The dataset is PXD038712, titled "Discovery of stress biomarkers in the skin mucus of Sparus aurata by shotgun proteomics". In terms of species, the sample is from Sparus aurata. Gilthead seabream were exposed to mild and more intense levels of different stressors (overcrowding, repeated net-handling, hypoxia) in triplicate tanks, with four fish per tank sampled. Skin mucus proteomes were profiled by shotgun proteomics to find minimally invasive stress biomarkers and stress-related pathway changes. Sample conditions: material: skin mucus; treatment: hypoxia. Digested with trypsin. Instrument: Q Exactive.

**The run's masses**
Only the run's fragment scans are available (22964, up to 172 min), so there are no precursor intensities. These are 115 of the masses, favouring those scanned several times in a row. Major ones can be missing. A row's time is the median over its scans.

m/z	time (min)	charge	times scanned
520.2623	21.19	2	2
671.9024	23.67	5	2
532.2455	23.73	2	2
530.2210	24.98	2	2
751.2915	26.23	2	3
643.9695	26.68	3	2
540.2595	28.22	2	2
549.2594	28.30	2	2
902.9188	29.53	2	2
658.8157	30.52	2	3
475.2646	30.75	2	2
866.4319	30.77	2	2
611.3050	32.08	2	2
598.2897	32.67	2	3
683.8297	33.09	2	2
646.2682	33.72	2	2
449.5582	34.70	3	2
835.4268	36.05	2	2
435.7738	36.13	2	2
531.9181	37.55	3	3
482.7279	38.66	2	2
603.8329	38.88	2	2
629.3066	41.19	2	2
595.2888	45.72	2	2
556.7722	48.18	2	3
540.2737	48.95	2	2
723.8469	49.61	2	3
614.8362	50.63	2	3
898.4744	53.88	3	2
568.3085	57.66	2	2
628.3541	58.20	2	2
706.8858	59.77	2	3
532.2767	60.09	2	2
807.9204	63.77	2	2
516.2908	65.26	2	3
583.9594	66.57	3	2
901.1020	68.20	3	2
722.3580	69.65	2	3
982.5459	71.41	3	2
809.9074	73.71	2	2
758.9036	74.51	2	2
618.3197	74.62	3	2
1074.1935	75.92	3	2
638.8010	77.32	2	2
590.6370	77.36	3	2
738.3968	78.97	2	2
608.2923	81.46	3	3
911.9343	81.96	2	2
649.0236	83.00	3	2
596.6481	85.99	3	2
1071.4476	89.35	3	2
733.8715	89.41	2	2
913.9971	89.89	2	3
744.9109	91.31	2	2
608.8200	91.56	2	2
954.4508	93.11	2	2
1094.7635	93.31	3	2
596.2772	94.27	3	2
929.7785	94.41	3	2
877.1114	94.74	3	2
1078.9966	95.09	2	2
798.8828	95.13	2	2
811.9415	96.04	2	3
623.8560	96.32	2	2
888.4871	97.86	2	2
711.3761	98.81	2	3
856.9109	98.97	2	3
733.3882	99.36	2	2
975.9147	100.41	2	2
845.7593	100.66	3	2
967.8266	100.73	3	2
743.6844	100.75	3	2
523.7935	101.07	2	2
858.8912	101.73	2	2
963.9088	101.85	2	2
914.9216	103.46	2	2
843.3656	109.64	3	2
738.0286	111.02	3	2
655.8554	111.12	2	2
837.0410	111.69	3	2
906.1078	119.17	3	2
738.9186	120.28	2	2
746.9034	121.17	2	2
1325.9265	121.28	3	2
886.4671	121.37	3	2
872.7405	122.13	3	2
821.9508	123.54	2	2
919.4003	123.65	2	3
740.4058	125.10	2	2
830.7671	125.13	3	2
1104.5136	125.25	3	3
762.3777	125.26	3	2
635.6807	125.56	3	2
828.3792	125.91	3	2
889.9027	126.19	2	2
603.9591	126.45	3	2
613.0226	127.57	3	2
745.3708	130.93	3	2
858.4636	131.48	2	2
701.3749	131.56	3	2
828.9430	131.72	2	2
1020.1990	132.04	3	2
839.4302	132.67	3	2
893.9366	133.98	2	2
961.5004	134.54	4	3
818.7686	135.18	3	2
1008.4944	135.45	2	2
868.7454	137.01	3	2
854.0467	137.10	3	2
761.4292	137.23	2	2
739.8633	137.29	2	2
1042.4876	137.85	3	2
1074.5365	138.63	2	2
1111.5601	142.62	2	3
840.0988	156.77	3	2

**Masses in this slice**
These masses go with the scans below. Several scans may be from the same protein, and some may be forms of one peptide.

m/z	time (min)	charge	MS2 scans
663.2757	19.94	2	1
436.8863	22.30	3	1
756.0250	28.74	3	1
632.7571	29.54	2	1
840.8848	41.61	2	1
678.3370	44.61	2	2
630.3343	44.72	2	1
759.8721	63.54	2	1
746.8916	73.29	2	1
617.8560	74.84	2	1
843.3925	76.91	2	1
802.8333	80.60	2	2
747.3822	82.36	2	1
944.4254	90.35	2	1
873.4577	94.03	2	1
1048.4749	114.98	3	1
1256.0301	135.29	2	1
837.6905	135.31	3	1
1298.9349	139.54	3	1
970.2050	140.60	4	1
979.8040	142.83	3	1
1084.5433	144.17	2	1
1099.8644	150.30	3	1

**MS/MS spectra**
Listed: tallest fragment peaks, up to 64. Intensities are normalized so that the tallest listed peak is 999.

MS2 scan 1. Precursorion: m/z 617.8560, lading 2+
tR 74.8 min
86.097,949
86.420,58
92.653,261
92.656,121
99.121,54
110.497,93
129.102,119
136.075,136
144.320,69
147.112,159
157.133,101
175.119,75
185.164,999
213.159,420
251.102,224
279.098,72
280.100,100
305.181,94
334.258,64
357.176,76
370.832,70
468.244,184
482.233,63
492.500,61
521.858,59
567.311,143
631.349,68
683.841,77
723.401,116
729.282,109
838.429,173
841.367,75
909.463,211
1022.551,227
Labelled peaks: 185.164 a2; 86.097 imm. L/I; 213.159 b2; 1022.551 y10; 909.463 y9; 468.244 y4; 838.429 y8; 147.112 y1; 567.311 y5; 136.075 imm. Y; 129.102 y1-H2O; 723.401 y7; 305.181 y3; 357.176 internal-LADG
Suggested sequence: LVLADGVVYASK - 99%
Protein: Aminopeptidase like 1 (NPEPL1, A0A671YI76)

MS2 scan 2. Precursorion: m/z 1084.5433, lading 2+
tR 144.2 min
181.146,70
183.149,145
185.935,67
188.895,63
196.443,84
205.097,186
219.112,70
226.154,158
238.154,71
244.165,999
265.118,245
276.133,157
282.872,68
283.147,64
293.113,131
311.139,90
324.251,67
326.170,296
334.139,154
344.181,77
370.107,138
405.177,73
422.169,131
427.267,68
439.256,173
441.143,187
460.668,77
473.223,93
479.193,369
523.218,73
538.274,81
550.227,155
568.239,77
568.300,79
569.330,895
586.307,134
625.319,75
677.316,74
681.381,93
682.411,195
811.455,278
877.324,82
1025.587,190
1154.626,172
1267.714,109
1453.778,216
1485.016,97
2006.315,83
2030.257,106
Labelled peaks: 244.165 y2; 569.330 y5; 479.193 b4-H2O; 326.170 internal-PID; 811.455 y7; 265.118 a2; 1453.778 y13; 682.411 y6; 1025.587 y9; 205.097 internal-FG; 439.256 internal-LPID; 1154.626 y10; 226.154 y2-H2O; 276.133 internal-FGA; 550.227 b5-H2O; 334.139 internal-FGE; 422.169 b3-H2O; 293.113 b2; 1267.714 y11; 473.223 internal-EIET; 311.139 internal-YF; 568.239 b5; 344.181 internal-IET; 405.177 internal-AFGE; 219.112 internal-AF
Suggested sequence: EYFGAFGEIETIELPIDPK - 99%
Protein: Heterogeneous nuclear ribonucleoprotein A/B (HNRNPAB, A0A671VL58)

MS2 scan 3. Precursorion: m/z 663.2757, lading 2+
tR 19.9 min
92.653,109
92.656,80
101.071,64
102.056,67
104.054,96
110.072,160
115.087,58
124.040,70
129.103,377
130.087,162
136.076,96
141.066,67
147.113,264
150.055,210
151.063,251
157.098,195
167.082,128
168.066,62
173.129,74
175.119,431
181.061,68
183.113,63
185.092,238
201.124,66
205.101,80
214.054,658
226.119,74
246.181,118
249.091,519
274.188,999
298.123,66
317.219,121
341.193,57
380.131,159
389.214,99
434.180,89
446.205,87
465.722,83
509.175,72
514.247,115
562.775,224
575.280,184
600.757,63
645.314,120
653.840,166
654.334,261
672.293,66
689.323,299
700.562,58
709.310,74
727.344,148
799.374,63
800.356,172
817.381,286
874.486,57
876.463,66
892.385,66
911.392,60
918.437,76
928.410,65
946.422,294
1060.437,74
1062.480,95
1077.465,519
Labelled peaks: 274.188 y2; 1077.465 y9; 249.091 b2; 175.119 y1; 689.323 y6; 946.422 y8; 817.381 y7; 185.092 b2-CH4SO; 575.280 y5; 800.356 y7-NH3; 380.131 b3; 389.214 y3; 104.054 imm. M; 1060.437 y9-NH3; 509.175 b4; 102.056 imm. E; 672.293 y6-NH3; 928.410 y8-H2O; 101.071 imm. Q; 799.374 y7-H2O
Suggested sequence: TM[Oxidation]MEQNGEDVR - 99%
Protein: Apolipoprotein Eb (apoeb, A0A2R2UKZ3)

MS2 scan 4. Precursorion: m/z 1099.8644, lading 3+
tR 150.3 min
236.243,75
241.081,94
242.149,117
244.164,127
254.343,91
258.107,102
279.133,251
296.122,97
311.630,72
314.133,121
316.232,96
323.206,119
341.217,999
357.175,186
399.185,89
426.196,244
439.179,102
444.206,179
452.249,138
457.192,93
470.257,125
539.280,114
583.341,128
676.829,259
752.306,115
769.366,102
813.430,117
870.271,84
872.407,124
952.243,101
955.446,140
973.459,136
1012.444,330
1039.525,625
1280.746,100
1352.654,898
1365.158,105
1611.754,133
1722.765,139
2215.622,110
Labelled peaks: 341.217 y3; 1352.654 y12; 1039.525 y9; 676.829 y12^2+; 426.196 b4-H2O; 357.175 b3; 444.206 b4; 955.446 b8-H2O; 452.249 y4-H2O; 973.459 b8; 583.341 y5; 244.164 y2; 470.257 y4; 314.133 internal-EPS; 323.206 y3-H2O; 813.430 y7; 242.149 internal-LQ; 539.280 b5-H2O; 258.107 internal-QE; 769.366 b7-H2O; 296.122 internal-EPS-H2O; 457.192 internal-EPET
Suggested sequence: DLQSLETWMLQTLQEEPSEPETELEPPK - 90%
Protein: Thioredoxin domain-containing protein 5 (TXNDC5, A0A671VP65)

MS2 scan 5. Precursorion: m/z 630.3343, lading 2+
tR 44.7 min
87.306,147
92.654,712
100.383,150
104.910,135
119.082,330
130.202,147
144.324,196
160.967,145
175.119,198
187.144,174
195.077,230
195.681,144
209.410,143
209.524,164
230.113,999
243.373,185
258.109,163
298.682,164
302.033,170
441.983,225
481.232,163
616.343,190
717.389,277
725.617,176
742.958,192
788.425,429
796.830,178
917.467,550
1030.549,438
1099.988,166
Labelled peaks: 230.113 b2; 917.467 y8; 1030.549 y9; 788.425 y7; 717.389 y6; 175.119 y1; 616.343 y5; 258.109 internal-QE
Suggested sequence: TQLEATAQELR - 99%
Protein: Apolipoprotein Eb (apoeb, A0A2R2UKZ3)

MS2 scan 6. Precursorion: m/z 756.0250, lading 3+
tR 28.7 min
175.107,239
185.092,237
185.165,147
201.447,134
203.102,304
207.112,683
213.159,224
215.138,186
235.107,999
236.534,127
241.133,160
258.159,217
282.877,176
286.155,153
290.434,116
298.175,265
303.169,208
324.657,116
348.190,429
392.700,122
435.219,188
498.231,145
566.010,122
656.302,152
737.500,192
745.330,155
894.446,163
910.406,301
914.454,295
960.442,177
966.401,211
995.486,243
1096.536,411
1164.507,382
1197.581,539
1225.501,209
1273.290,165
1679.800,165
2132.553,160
Labelled peaks: 235.107 b2; 207.112 a2; 348.190 b3; 1164.507 y11; 910.406 y18^2+; 966.401 y9; 435.219 y4; 745.330 y14^2+
Suggested sequence: YALVATGTHTSPTSSDQNSSNK - 90%
Protein: Family with sequence similarity 83 member G (FAM83G, A0A671V3V3)

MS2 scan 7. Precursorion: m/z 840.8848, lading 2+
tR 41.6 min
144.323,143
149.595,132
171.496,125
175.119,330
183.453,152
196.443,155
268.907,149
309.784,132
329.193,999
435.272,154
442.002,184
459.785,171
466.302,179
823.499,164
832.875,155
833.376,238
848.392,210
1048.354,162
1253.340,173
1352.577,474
Labelled peaks: 329.193 y3; 1352.577 b12; 175.119 y1; 833.376 b7; 848.392 y8
Suggested sequence: IFRDGEDSGPYDGPR - 60% / something unlisted - 40%
Protein: Protein disulfide-isomerase (PDIA3, A0A671XUZ4), if the peptide is right

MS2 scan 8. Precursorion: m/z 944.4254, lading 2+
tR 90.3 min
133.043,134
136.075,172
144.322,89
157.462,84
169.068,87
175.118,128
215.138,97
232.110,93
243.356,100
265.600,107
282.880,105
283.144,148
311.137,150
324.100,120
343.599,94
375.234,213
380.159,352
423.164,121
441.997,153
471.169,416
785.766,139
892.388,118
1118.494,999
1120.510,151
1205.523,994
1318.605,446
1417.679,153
Labelled peaks: 1118.494 y10; 1205.523 y11; 1318.605 y12; 471.169 b3; 375.234 y3; 136.075 imm. Y; 1417.679 y13; 311.137 b2; 283.144 a2; 133.043 imm. C(cam); 175.118 y1; 324.100 internal-YC[Carbamidomethyl]; 892.388 y8
Suggested sequence: FYC[Carbamidomethyl]VLSPEASEDDISR - 99%
Protein: Ubiquitin protein ligase E3 component n-recognin 4 (UBR4, A0A671TLH6)

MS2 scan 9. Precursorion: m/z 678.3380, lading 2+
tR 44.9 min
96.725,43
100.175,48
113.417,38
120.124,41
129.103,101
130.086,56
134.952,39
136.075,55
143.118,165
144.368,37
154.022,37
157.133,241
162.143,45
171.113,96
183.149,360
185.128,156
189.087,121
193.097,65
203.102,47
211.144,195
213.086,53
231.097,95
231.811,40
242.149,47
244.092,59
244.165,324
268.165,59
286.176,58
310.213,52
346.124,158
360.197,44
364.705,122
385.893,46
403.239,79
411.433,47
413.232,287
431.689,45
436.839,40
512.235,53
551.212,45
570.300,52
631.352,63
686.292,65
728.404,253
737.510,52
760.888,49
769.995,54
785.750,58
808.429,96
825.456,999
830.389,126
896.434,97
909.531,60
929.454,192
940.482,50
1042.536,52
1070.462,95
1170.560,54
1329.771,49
Labelled peaks: 244.165 y2; 929.454 y8; 830.389 y7; 189.087 a2; 129.103 y1-H2O; 130.086 y1-NH3; 1042.536 y9; 570.300 y10^2+
Suggested sequence: SEPIVEDVQDPK - 90%
Protein: Regulator of chromosome condensation 1 (RCC1, A0A671W5U6)
Looks chimeric with: ALTEDPPASLNAR (2+, m/z 677.85): 185.128 b2; 286.176 b3; 360.197 y3; 631.352 y6; 728.404 y7; 825.456 y8; 940.482 y9

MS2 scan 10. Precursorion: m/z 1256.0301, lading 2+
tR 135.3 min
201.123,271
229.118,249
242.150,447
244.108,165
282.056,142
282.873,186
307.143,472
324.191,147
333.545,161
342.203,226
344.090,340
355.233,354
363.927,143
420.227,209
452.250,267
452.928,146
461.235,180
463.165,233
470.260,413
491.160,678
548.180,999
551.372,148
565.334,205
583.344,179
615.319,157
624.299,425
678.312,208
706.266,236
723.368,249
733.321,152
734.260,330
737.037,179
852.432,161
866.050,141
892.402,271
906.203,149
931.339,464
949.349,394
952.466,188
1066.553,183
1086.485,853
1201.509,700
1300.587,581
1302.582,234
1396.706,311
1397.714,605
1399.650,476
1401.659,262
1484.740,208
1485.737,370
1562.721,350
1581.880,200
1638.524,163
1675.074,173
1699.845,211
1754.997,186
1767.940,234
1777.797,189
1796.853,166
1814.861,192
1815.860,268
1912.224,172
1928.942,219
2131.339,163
Labelled peaks: 548.180 b5; 1086.485 y9; 1201.509 y10; 491.160 b4; 1300.587 y11; 1399.650 y12; 307.143 y2; 931.339 b8-H2O; 949.349 b8; 1562.721 y13; 344.090 b3; 734.260 b6; 201.123 internal-VE-CO; 892.402 y7; 229.118 internal-VE; 706.266 a6; 463.165 a4; 420.227 y3; 678.312 y5; 1777.797 y15; 244.108 internal-GW
Suggested sequence: C[Pyro-carbamidomethyl]EAFGWNTYVVDGHDVEELC[Carbamidomethyl]K - 70% / something unlisted - 30%
Protein: Transketolase (TKTL2, A0A671UQV0), if the peptide is right

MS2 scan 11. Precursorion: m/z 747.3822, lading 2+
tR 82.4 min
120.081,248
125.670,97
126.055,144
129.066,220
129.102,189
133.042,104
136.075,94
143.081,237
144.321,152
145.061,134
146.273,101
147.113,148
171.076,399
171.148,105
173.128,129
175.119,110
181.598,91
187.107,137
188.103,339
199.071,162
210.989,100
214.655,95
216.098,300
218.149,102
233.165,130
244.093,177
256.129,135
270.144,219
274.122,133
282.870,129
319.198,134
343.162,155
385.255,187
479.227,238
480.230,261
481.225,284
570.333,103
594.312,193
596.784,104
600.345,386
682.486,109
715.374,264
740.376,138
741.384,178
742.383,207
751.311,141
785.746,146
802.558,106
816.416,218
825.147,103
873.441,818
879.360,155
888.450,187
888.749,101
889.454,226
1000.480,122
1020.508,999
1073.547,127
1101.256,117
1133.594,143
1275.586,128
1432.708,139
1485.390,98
Labelled peaks: 1020.508 y9; 873.441 y8; 600.345 y5; 715.374 y6; 120.081 imm. F; 816.416 y7; 385.255 y3; 343.162 b4-H2O; 1133.594 y10; 187.107 b2; 256.129 b3-H2O; 175.119 y1
Suggested sequence: VSSSIFGTN[Deamidated]NTPLR - 95%
Protein: Isoleucine--tRNA ligase, cytoplasmic (IARS1, A0A671U5C9)

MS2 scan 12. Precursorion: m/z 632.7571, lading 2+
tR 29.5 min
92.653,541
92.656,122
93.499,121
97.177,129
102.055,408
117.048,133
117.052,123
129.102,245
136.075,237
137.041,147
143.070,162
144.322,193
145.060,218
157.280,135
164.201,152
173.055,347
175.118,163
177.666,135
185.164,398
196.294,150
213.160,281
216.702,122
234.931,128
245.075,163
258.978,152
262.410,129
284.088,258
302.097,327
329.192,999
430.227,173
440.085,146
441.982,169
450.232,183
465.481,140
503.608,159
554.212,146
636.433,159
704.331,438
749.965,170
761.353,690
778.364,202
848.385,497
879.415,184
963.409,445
Labelled peaks: 329.192 y3; 761.353 y7; 848.385 y8; 963.409 y9; 704.331 y6; 102.055 imm. E; 173.055 b2; 302.097 b3; 284.088 b3-H2O; 136.075 imm. Y; 145.060 a2; 175.118 y1; 245.075 internal-ED
Suggested sequence: DGEDSGPYDGPR - 99%
Protein: Protein disulfide-isomerase (PDIA3, A0A671XUZ4)

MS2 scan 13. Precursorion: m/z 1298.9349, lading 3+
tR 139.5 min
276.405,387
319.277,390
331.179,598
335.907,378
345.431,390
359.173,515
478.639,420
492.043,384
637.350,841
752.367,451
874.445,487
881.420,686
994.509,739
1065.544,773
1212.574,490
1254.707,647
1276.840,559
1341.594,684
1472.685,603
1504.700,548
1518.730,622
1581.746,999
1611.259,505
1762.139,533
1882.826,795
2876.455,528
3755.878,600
Labelled peaks: 1581.746 y14; 637.350 y5; 1882.826 y17; 1065.544 y9; 994.509 y8; 881.420 y7; 1341.594 b27^2+; 331.179 a4; 359.173 b4; 1212.574 y10; 752.367 y6
Suggested sequence: MGAVSQTNVNLVGSHC[Carbamidomethyl]GVSIGEDGPSQM[Oxidation]ALEDLAMFR isolated at M+1 - 75% / MGAVSQTNVN[Deamidated]LVGSHC[Carbamidomethyl]GVSIGEDGPSQM[Oxidation]ALEDLAMFR - 5% / MGAVSQTN[Deamidated]VNLVGSHC[Carbamidomethyl]GVSIGEDGPSQM[Oxidation]ALEDLAMFR - 5%
The extra dalton could be deamidation or an isotope peak.
Protein: Transketolase (TKTL2, A0A671UQV0)

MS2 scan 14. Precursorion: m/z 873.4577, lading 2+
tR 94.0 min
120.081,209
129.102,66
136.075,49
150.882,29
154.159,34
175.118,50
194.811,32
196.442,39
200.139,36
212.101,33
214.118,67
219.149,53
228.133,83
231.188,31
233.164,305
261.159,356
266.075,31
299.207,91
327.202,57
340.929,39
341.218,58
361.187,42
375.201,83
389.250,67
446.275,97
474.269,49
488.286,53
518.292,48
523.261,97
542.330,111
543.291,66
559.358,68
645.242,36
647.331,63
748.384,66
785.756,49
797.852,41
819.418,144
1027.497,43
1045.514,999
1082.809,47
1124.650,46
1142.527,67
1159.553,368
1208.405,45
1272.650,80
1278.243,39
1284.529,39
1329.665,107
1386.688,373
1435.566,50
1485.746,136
Labelled peaks: 1045.514 y9; 1386.688 y13; 1159.553 y10; 261.159 b2; 233.164 a2; 120.081 imm. F; 819.418 y7; 1485.746 y14; 1329.665 y12; 446.275 a5; 523.261 y9^2+; 228.133 internal-LN; 1272.650 y11; 214.118 internal-VGG; 389.250 y3; 1142.527 y10-NH3; 748.384 y6; 647.331 y5; 327.202 internal-VGGL; 175.118 y1; 474.269 b5; 518.292 y4; 1027.497 y9-H2O; 361.187 internal-FVGG; 200.139 internal-LN-CO; 212.101 internal-NP
Suggested sequence: IFVGGLNPEATEETIR - 99%
Protein: Heterogeneous nuclear ribonucleoprotein A/B (HNRNPAB, A0A671VL58)

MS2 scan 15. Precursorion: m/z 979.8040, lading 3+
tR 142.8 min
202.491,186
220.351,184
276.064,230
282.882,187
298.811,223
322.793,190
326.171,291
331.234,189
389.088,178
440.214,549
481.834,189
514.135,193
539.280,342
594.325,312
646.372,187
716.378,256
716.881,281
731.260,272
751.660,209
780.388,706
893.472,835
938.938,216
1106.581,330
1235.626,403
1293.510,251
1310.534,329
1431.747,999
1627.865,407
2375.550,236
Labelled peaks: 1431.747 y14; 893.472 y9; 780.388 y8; 440.214 internal-PVEN; 1627.865 y16; 1235.626 y12; 539.280 internal-PVENV; 1106.581 y11; 1310.534 b12; 594.325 y6; 326.171 internal-PVE; 716.881 y14^2+ M+1; 731.260 b7-NH3; 716.378 y14^2+; 1293.510 b12-NH3
Suggested sequence: GSNTC[Carbamidomethyl]EVSFDNVPVPVENVIGEVGSGFK - 90%
Protein: Complex I assembly factor ACAD9, mitochondrial (ACAD9, A0A671WD65)

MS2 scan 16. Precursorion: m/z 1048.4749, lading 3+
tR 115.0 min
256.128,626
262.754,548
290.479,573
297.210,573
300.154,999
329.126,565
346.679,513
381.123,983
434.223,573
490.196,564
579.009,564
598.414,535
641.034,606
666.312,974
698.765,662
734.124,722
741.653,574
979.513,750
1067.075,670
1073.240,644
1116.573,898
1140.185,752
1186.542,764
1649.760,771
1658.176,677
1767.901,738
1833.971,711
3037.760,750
Labelled peaks: 381.123 b3; 666.312 y6; 1116.573 y10; 1649.760 y16; 979.513 y9; 434.223 y4
Suggested sequence: YGC[Carbamidomethyl]LNDVQVSC[Carbamidomethyl]VVSGSC[Carbamidomethyl]AAHSLLMTTEGK - 60% / something unlisted - 40%
Protein: Regulator of chromosome condensation 2 (RCC2, A0A671VEK8), if the peptide is right

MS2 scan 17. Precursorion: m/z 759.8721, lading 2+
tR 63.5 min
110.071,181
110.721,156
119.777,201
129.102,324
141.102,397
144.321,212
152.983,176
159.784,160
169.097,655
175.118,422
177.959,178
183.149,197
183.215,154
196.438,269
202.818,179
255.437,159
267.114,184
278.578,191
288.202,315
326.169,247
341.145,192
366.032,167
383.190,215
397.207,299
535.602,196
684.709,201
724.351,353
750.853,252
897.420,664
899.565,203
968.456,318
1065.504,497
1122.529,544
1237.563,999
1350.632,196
Labelled peaks: 1237.563 y11; 897.420 y7; 169.097 b2; 1122.529 y10; 1065.504 y9; 175.118 y1; 141.102 a2; 724.351 y13^2+; 968.456 y8; 397.207 b4; 326.169 internal-PLN[Deamidated]; 383.190 internal-PLN[Deamidated]G; 1350.632 y12; 341.145 internal-N[Deamidated]GPA
Suggested sequence: APLN[Deamidated]GPAC[Carbamidomethyl]SYVNVR - 99%
Protein: Isoleucine--tRNA ligase, cytoplasmic (IARS1, A0A671U5C9)

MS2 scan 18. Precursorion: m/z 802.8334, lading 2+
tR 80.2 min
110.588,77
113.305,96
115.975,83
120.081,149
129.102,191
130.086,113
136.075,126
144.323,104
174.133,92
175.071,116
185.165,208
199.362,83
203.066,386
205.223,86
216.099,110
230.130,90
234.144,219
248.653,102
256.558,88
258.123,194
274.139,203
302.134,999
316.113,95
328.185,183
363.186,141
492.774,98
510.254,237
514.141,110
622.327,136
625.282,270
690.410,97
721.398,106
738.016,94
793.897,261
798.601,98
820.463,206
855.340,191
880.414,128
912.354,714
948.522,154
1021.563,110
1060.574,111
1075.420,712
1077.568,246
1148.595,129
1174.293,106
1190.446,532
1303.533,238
Labelled peaks: 302.134 b3; 912.354 y8; 1075.420 y9; 1190.446 y10; 203.066 b2; 625.282 y5; 1303.533 y11; 510.254 y4; 234.144 y2; 274.139 a3; 129.102 y1-H2O; 855.340 y7; 328.185 internal-DVL; 120.081 imm. F; 363.186 y3; 136.075 imm. Y; 175.071 a2; 130.086 y1-NH3
Suggested sequence: SDVLDYGDDDFESK - 99%
Protein: Protein disulfide-isomerase (PDIA3, A0A671XUZ4)

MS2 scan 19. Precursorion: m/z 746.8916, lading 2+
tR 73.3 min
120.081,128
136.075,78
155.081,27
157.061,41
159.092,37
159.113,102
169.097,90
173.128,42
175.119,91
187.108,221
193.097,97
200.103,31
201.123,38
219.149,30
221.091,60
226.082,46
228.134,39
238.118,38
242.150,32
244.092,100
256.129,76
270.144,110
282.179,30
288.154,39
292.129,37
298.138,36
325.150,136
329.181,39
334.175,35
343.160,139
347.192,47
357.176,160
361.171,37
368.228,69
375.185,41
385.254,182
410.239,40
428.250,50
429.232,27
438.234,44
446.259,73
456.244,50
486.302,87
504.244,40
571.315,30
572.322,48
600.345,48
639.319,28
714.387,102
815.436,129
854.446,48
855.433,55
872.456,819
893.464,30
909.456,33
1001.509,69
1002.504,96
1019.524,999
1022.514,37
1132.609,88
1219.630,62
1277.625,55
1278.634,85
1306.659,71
Against scan 11, this peptide measures about 0.98 Da lighter. Shared peaks include scan 11's b2, y1, y3 and y5. Shifted by that mass: that scan's y6 to 714.387, y7 to 815.436, y8 to 872.456, y9 to 1019.524, y10 to 1132.609.
Labelled peaks: 1019.524 y9; 872.456 y8; 187.108 b2; 385.254 y3; 343.160 b4-H2O; 815.436 y7; 120.081 imm. F; 270.144 internal-SSI-H2O; 714.387 y6; 159.113 a2; 1002.504 y9-NH3; 175.119 y1; 169.097 b2-H2O; 1132.609 y10; 486.302 y4; 256.129 b3-H2O; 1001.509 y9-H2O; 368.228 y3-NH3; 1219.630 y11; 855.433 y8-NH3; 456.244 b5-H2O; 854.446 y8-H2O; 600.345 y5; 173.128 internal-SI-CO; 375.185 internal-SSSI; 288.154 internal-SSI; 201.123 internal-SI; 361.171 b4
Suggested sequence: VSSSIFGTNNTPLR - 99%
Protein: Isoleucine--tRNA ligase, cytoplasmic (IARS1, A0A671U5C9)

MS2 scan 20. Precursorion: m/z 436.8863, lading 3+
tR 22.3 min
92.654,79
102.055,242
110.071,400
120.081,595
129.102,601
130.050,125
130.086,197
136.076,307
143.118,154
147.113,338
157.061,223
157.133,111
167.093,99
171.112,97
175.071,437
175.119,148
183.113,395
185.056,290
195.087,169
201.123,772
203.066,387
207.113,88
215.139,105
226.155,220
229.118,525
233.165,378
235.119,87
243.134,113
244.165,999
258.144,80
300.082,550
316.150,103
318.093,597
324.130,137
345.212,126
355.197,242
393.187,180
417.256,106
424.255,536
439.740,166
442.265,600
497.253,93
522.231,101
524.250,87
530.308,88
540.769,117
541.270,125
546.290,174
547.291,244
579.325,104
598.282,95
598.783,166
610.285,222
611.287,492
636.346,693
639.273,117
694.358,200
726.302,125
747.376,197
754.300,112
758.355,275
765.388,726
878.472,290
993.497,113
Labelled peaks: 244.165 y2; 201.123 a2; 765.388 y7; 636.346 y6; 129.102 y1-H2O; 442.265 y4; 318.093 internal-DSD; 300.082 internal-DSD-H2O; 424.255 y4-H2O; 229.118 b2; 175.071 internal-DS-CO; 110.071 imm. H; 203.066 internal-DS; 147.113 y1; 878.472 y8; 185.056 internal-DS-H2O; 102.055 imm. E; 226.155 y2-H2O; 747.376 y7-H2O; 130.086 y1-NH3; 393.187 internal-GHPT; 195.087 internal-GH; 439.740 y8^2+; 324.130 internal-EGH; 345.212 y3; 541.270 y10^2+ M+1; 540.769 y10^2+; 993.497 y9; 243.134 internal-LE; 215.139 internal-LE-CO; 579.325 y5; 316.150 b3; 167.093 internal-GH-CO; 598.282 y11^2+; 497.253 y9^2+; 235.119 internal-HP
Suggested sequence: IDSDLEGHPTPK - 99%
Protein: Transketolase (TKTL2, A0A671UQV0)

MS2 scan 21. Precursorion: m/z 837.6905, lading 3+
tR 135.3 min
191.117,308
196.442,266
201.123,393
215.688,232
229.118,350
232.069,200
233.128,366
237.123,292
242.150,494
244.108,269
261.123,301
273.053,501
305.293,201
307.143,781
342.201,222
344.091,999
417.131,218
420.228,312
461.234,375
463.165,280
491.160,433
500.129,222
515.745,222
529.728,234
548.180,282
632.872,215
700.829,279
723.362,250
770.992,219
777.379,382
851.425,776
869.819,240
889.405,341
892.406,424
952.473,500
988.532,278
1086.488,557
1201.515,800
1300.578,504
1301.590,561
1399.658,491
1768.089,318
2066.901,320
Labelled peaks: 344.091 b3; 1201.515 y10; 307.143 y2; 1301.590 y11 M+1; 1086.488 y9; 1300.578 y11; 273.053 b2; 1399.658 y12; 491.160 b4; 892.406 y7; 201.123 internal-VE-CO; 777.379 y6; 229.118 internal-VE; 889.405 y15^2+; 420.228 y3; 548.180 b5; 463.165 a4; 244.108 internal-GW
Suggested sequence: C[Pyro-carbamidomethyl]EAFGWNTYVVDGHDVEELC[Carbamidomethyl]K - 75% / something unlisted - 25%
Protein: Transketolase (TKTL2, A0A671UQV0), if the peptide is right

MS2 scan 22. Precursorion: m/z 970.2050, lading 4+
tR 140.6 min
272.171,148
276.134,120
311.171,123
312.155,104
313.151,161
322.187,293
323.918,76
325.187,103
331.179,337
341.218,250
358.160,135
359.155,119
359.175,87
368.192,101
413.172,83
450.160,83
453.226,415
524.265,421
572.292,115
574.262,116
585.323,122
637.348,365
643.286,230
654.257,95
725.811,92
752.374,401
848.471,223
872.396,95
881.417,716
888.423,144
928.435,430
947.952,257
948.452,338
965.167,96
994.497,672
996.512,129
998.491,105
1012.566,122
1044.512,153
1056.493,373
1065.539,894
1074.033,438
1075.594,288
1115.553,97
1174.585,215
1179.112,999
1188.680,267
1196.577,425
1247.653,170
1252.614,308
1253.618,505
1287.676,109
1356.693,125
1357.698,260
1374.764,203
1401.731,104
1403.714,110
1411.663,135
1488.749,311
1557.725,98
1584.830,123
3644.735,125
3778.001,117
Labelled peaks: 1065.539 y9; 881.417 y7; 994.497 y8; 1253.618 b13-H2O; 1196.577 y10; 524.265 y4; 453.226 y3; 752.374 y6; 637.348 y5; 331.179 a4; 322.187 y2; 313.151 internal-PSQ; 888.423 b9; 358.160 internal-LED; 1411.663 y12; 574.262 b6; 1115.553 b11; 359.175 b4
Suggested sequence: MGAVSQTNVNLVGSHC[Carbamidomethyl]GVSIGEDGPSQMALEDLAMFR - 90%
Protein: Transketolase (TKTL2, A0A671UQV0)

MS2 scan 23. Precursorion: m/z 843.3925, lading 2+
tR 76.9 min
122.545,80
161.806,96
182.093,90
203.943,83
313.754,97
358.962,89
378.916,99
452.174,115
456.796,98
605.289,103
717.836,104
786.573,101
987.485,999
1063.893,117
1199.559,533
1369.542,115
Labelled peaks: 987.485 y8; 1199.559 y10; 605.289 y5; 182.093 b2-H2O
Suggested sequence: QADATPDPWVESVDR - 60% / something unlisted - 40%
Protein: Apolipoprotein Eb (apoeb, A0A2R2UKZ3), if the peptide is right

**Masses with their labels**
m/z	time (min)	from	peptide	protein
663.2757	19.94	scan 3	TM[Oxidation]MEQNGEDVR	apoeb
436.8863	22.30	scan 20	IDSDLEGHPTPK	TKTL2
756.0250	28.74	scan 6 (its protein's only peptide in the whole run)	YALVATGTHTSPTSSDQNSSNK	FAM83G (rests on one peptide)
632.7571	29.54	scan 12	DGEDSGPYDGPR	PDIA3
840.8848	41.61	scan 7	IFRDGEDSGPYDGPR (uncertain)	PDIA3, if the peptide is right
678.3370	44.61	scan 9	SEPIVEDVQDPK	RCC1
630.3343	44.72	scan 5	TQLEATAQELR	apoeb
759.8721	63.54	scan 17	APLN[Deamidated]GPAC[Carbamidomethyl]SYVNVR	IARS1
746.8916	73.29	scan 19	VSSSIFGTNNTPLR	IARS1
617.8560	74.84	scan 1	LVLADGVVYASK	NPEPL1
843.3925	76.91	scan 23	QADATPDPWVESVDR (uncertain)	apoeb, if the peptide is right
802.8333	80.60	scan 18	SDVLDYGDDDFESK	PDIA3
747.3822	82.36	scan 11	VSSSIFGTN[Deamidated]NTPLR	IARS1
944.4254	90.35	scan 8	FYC[Carbamidomethyl]VLSPEASEDDISR	UBR4
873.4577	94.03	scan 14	IFVGGLNPEATEETIR	HNRNPAB
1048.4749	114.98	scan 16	YGC[Carbamidomethyl]LNDVQVSC[Carbamidomethyl]VVSGSC[Carbamidomethyl]AAHSLLMTTEGK (uncertain)	RCC2, if the peptide is right
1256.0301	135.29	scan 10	C[Pyro-carbamidomethyl]EAFGWNTYVVDGHDVEELC[Carbamidomethyl]K (uncertain)	TKTL2, if the peptide is right
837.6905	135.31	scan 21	C[Pyro-carbamidomethyl]EAFGWNTYVVDGHDVEELC[Carbamidomethyl]K (uncertain)	TKTL2, if the peptide is right
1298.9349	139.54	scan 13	MGAVSQTNVNLVGSHC[Carbamidomethyl]GVSIGEDGPSQM[Oxidation]ALEDLAMFR isolated at M+1 (uncertain)	TKTL2
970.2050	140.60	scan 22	MGAVSQTNVNLVGSHC[Carbamidomethyl]GVSIGEDGPSQMALEDLAMFR	TKTL2
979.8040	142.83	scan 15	GSNTC[Carbamidomethyl]EVSFDNVPVPVENVIGEVGSGFK	ACAD9
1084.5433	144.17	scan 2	EYFGAFGEIETIELPIDPK	HNRNPAB
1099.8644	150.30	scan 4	DLQSLETWMLQTLQEEPSEPETELEPPK	TXNDC5

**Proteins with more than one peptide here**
- Scans 2 and 14: 2 peptides of Heterogeneous nuclear ribonucleoprotein A/B (HNRNPAB, A0A671VL58). These scans cover residues 154-188 of its 331 residues.
- Scans 3 and 5: 2 peptides of Apolipoprotein Eb (apoeb, A0A2R2UKZ3). These scans cover residues 129-139 and 228-238 of its 276 residues. Scan 23 may belong here too.
- Scans 11, 17 and 19: 2 peptides of Isoleucine--tRNA ligase, cytoplasmic (IARS1, A0A671U5C9). These scans cover residues 1104-1117 and 1148-1161 of its 1294 residues.
- Scans 12 and 18: 2 peptides of Protein disulfide-isomerase (PDIA3, A0A671XUZ4). These scans cover residues 21-34 and 101-112 of its 504 residues. Scan 7 may belong here too.
- Scans 13, 20 and 22: 2 peptides of Transketolase (TKTL2, A0A671UQV0). These scans cover residues 103-114 and 406-442 of its 626 residues. Scans 10 and 21 may belong here too.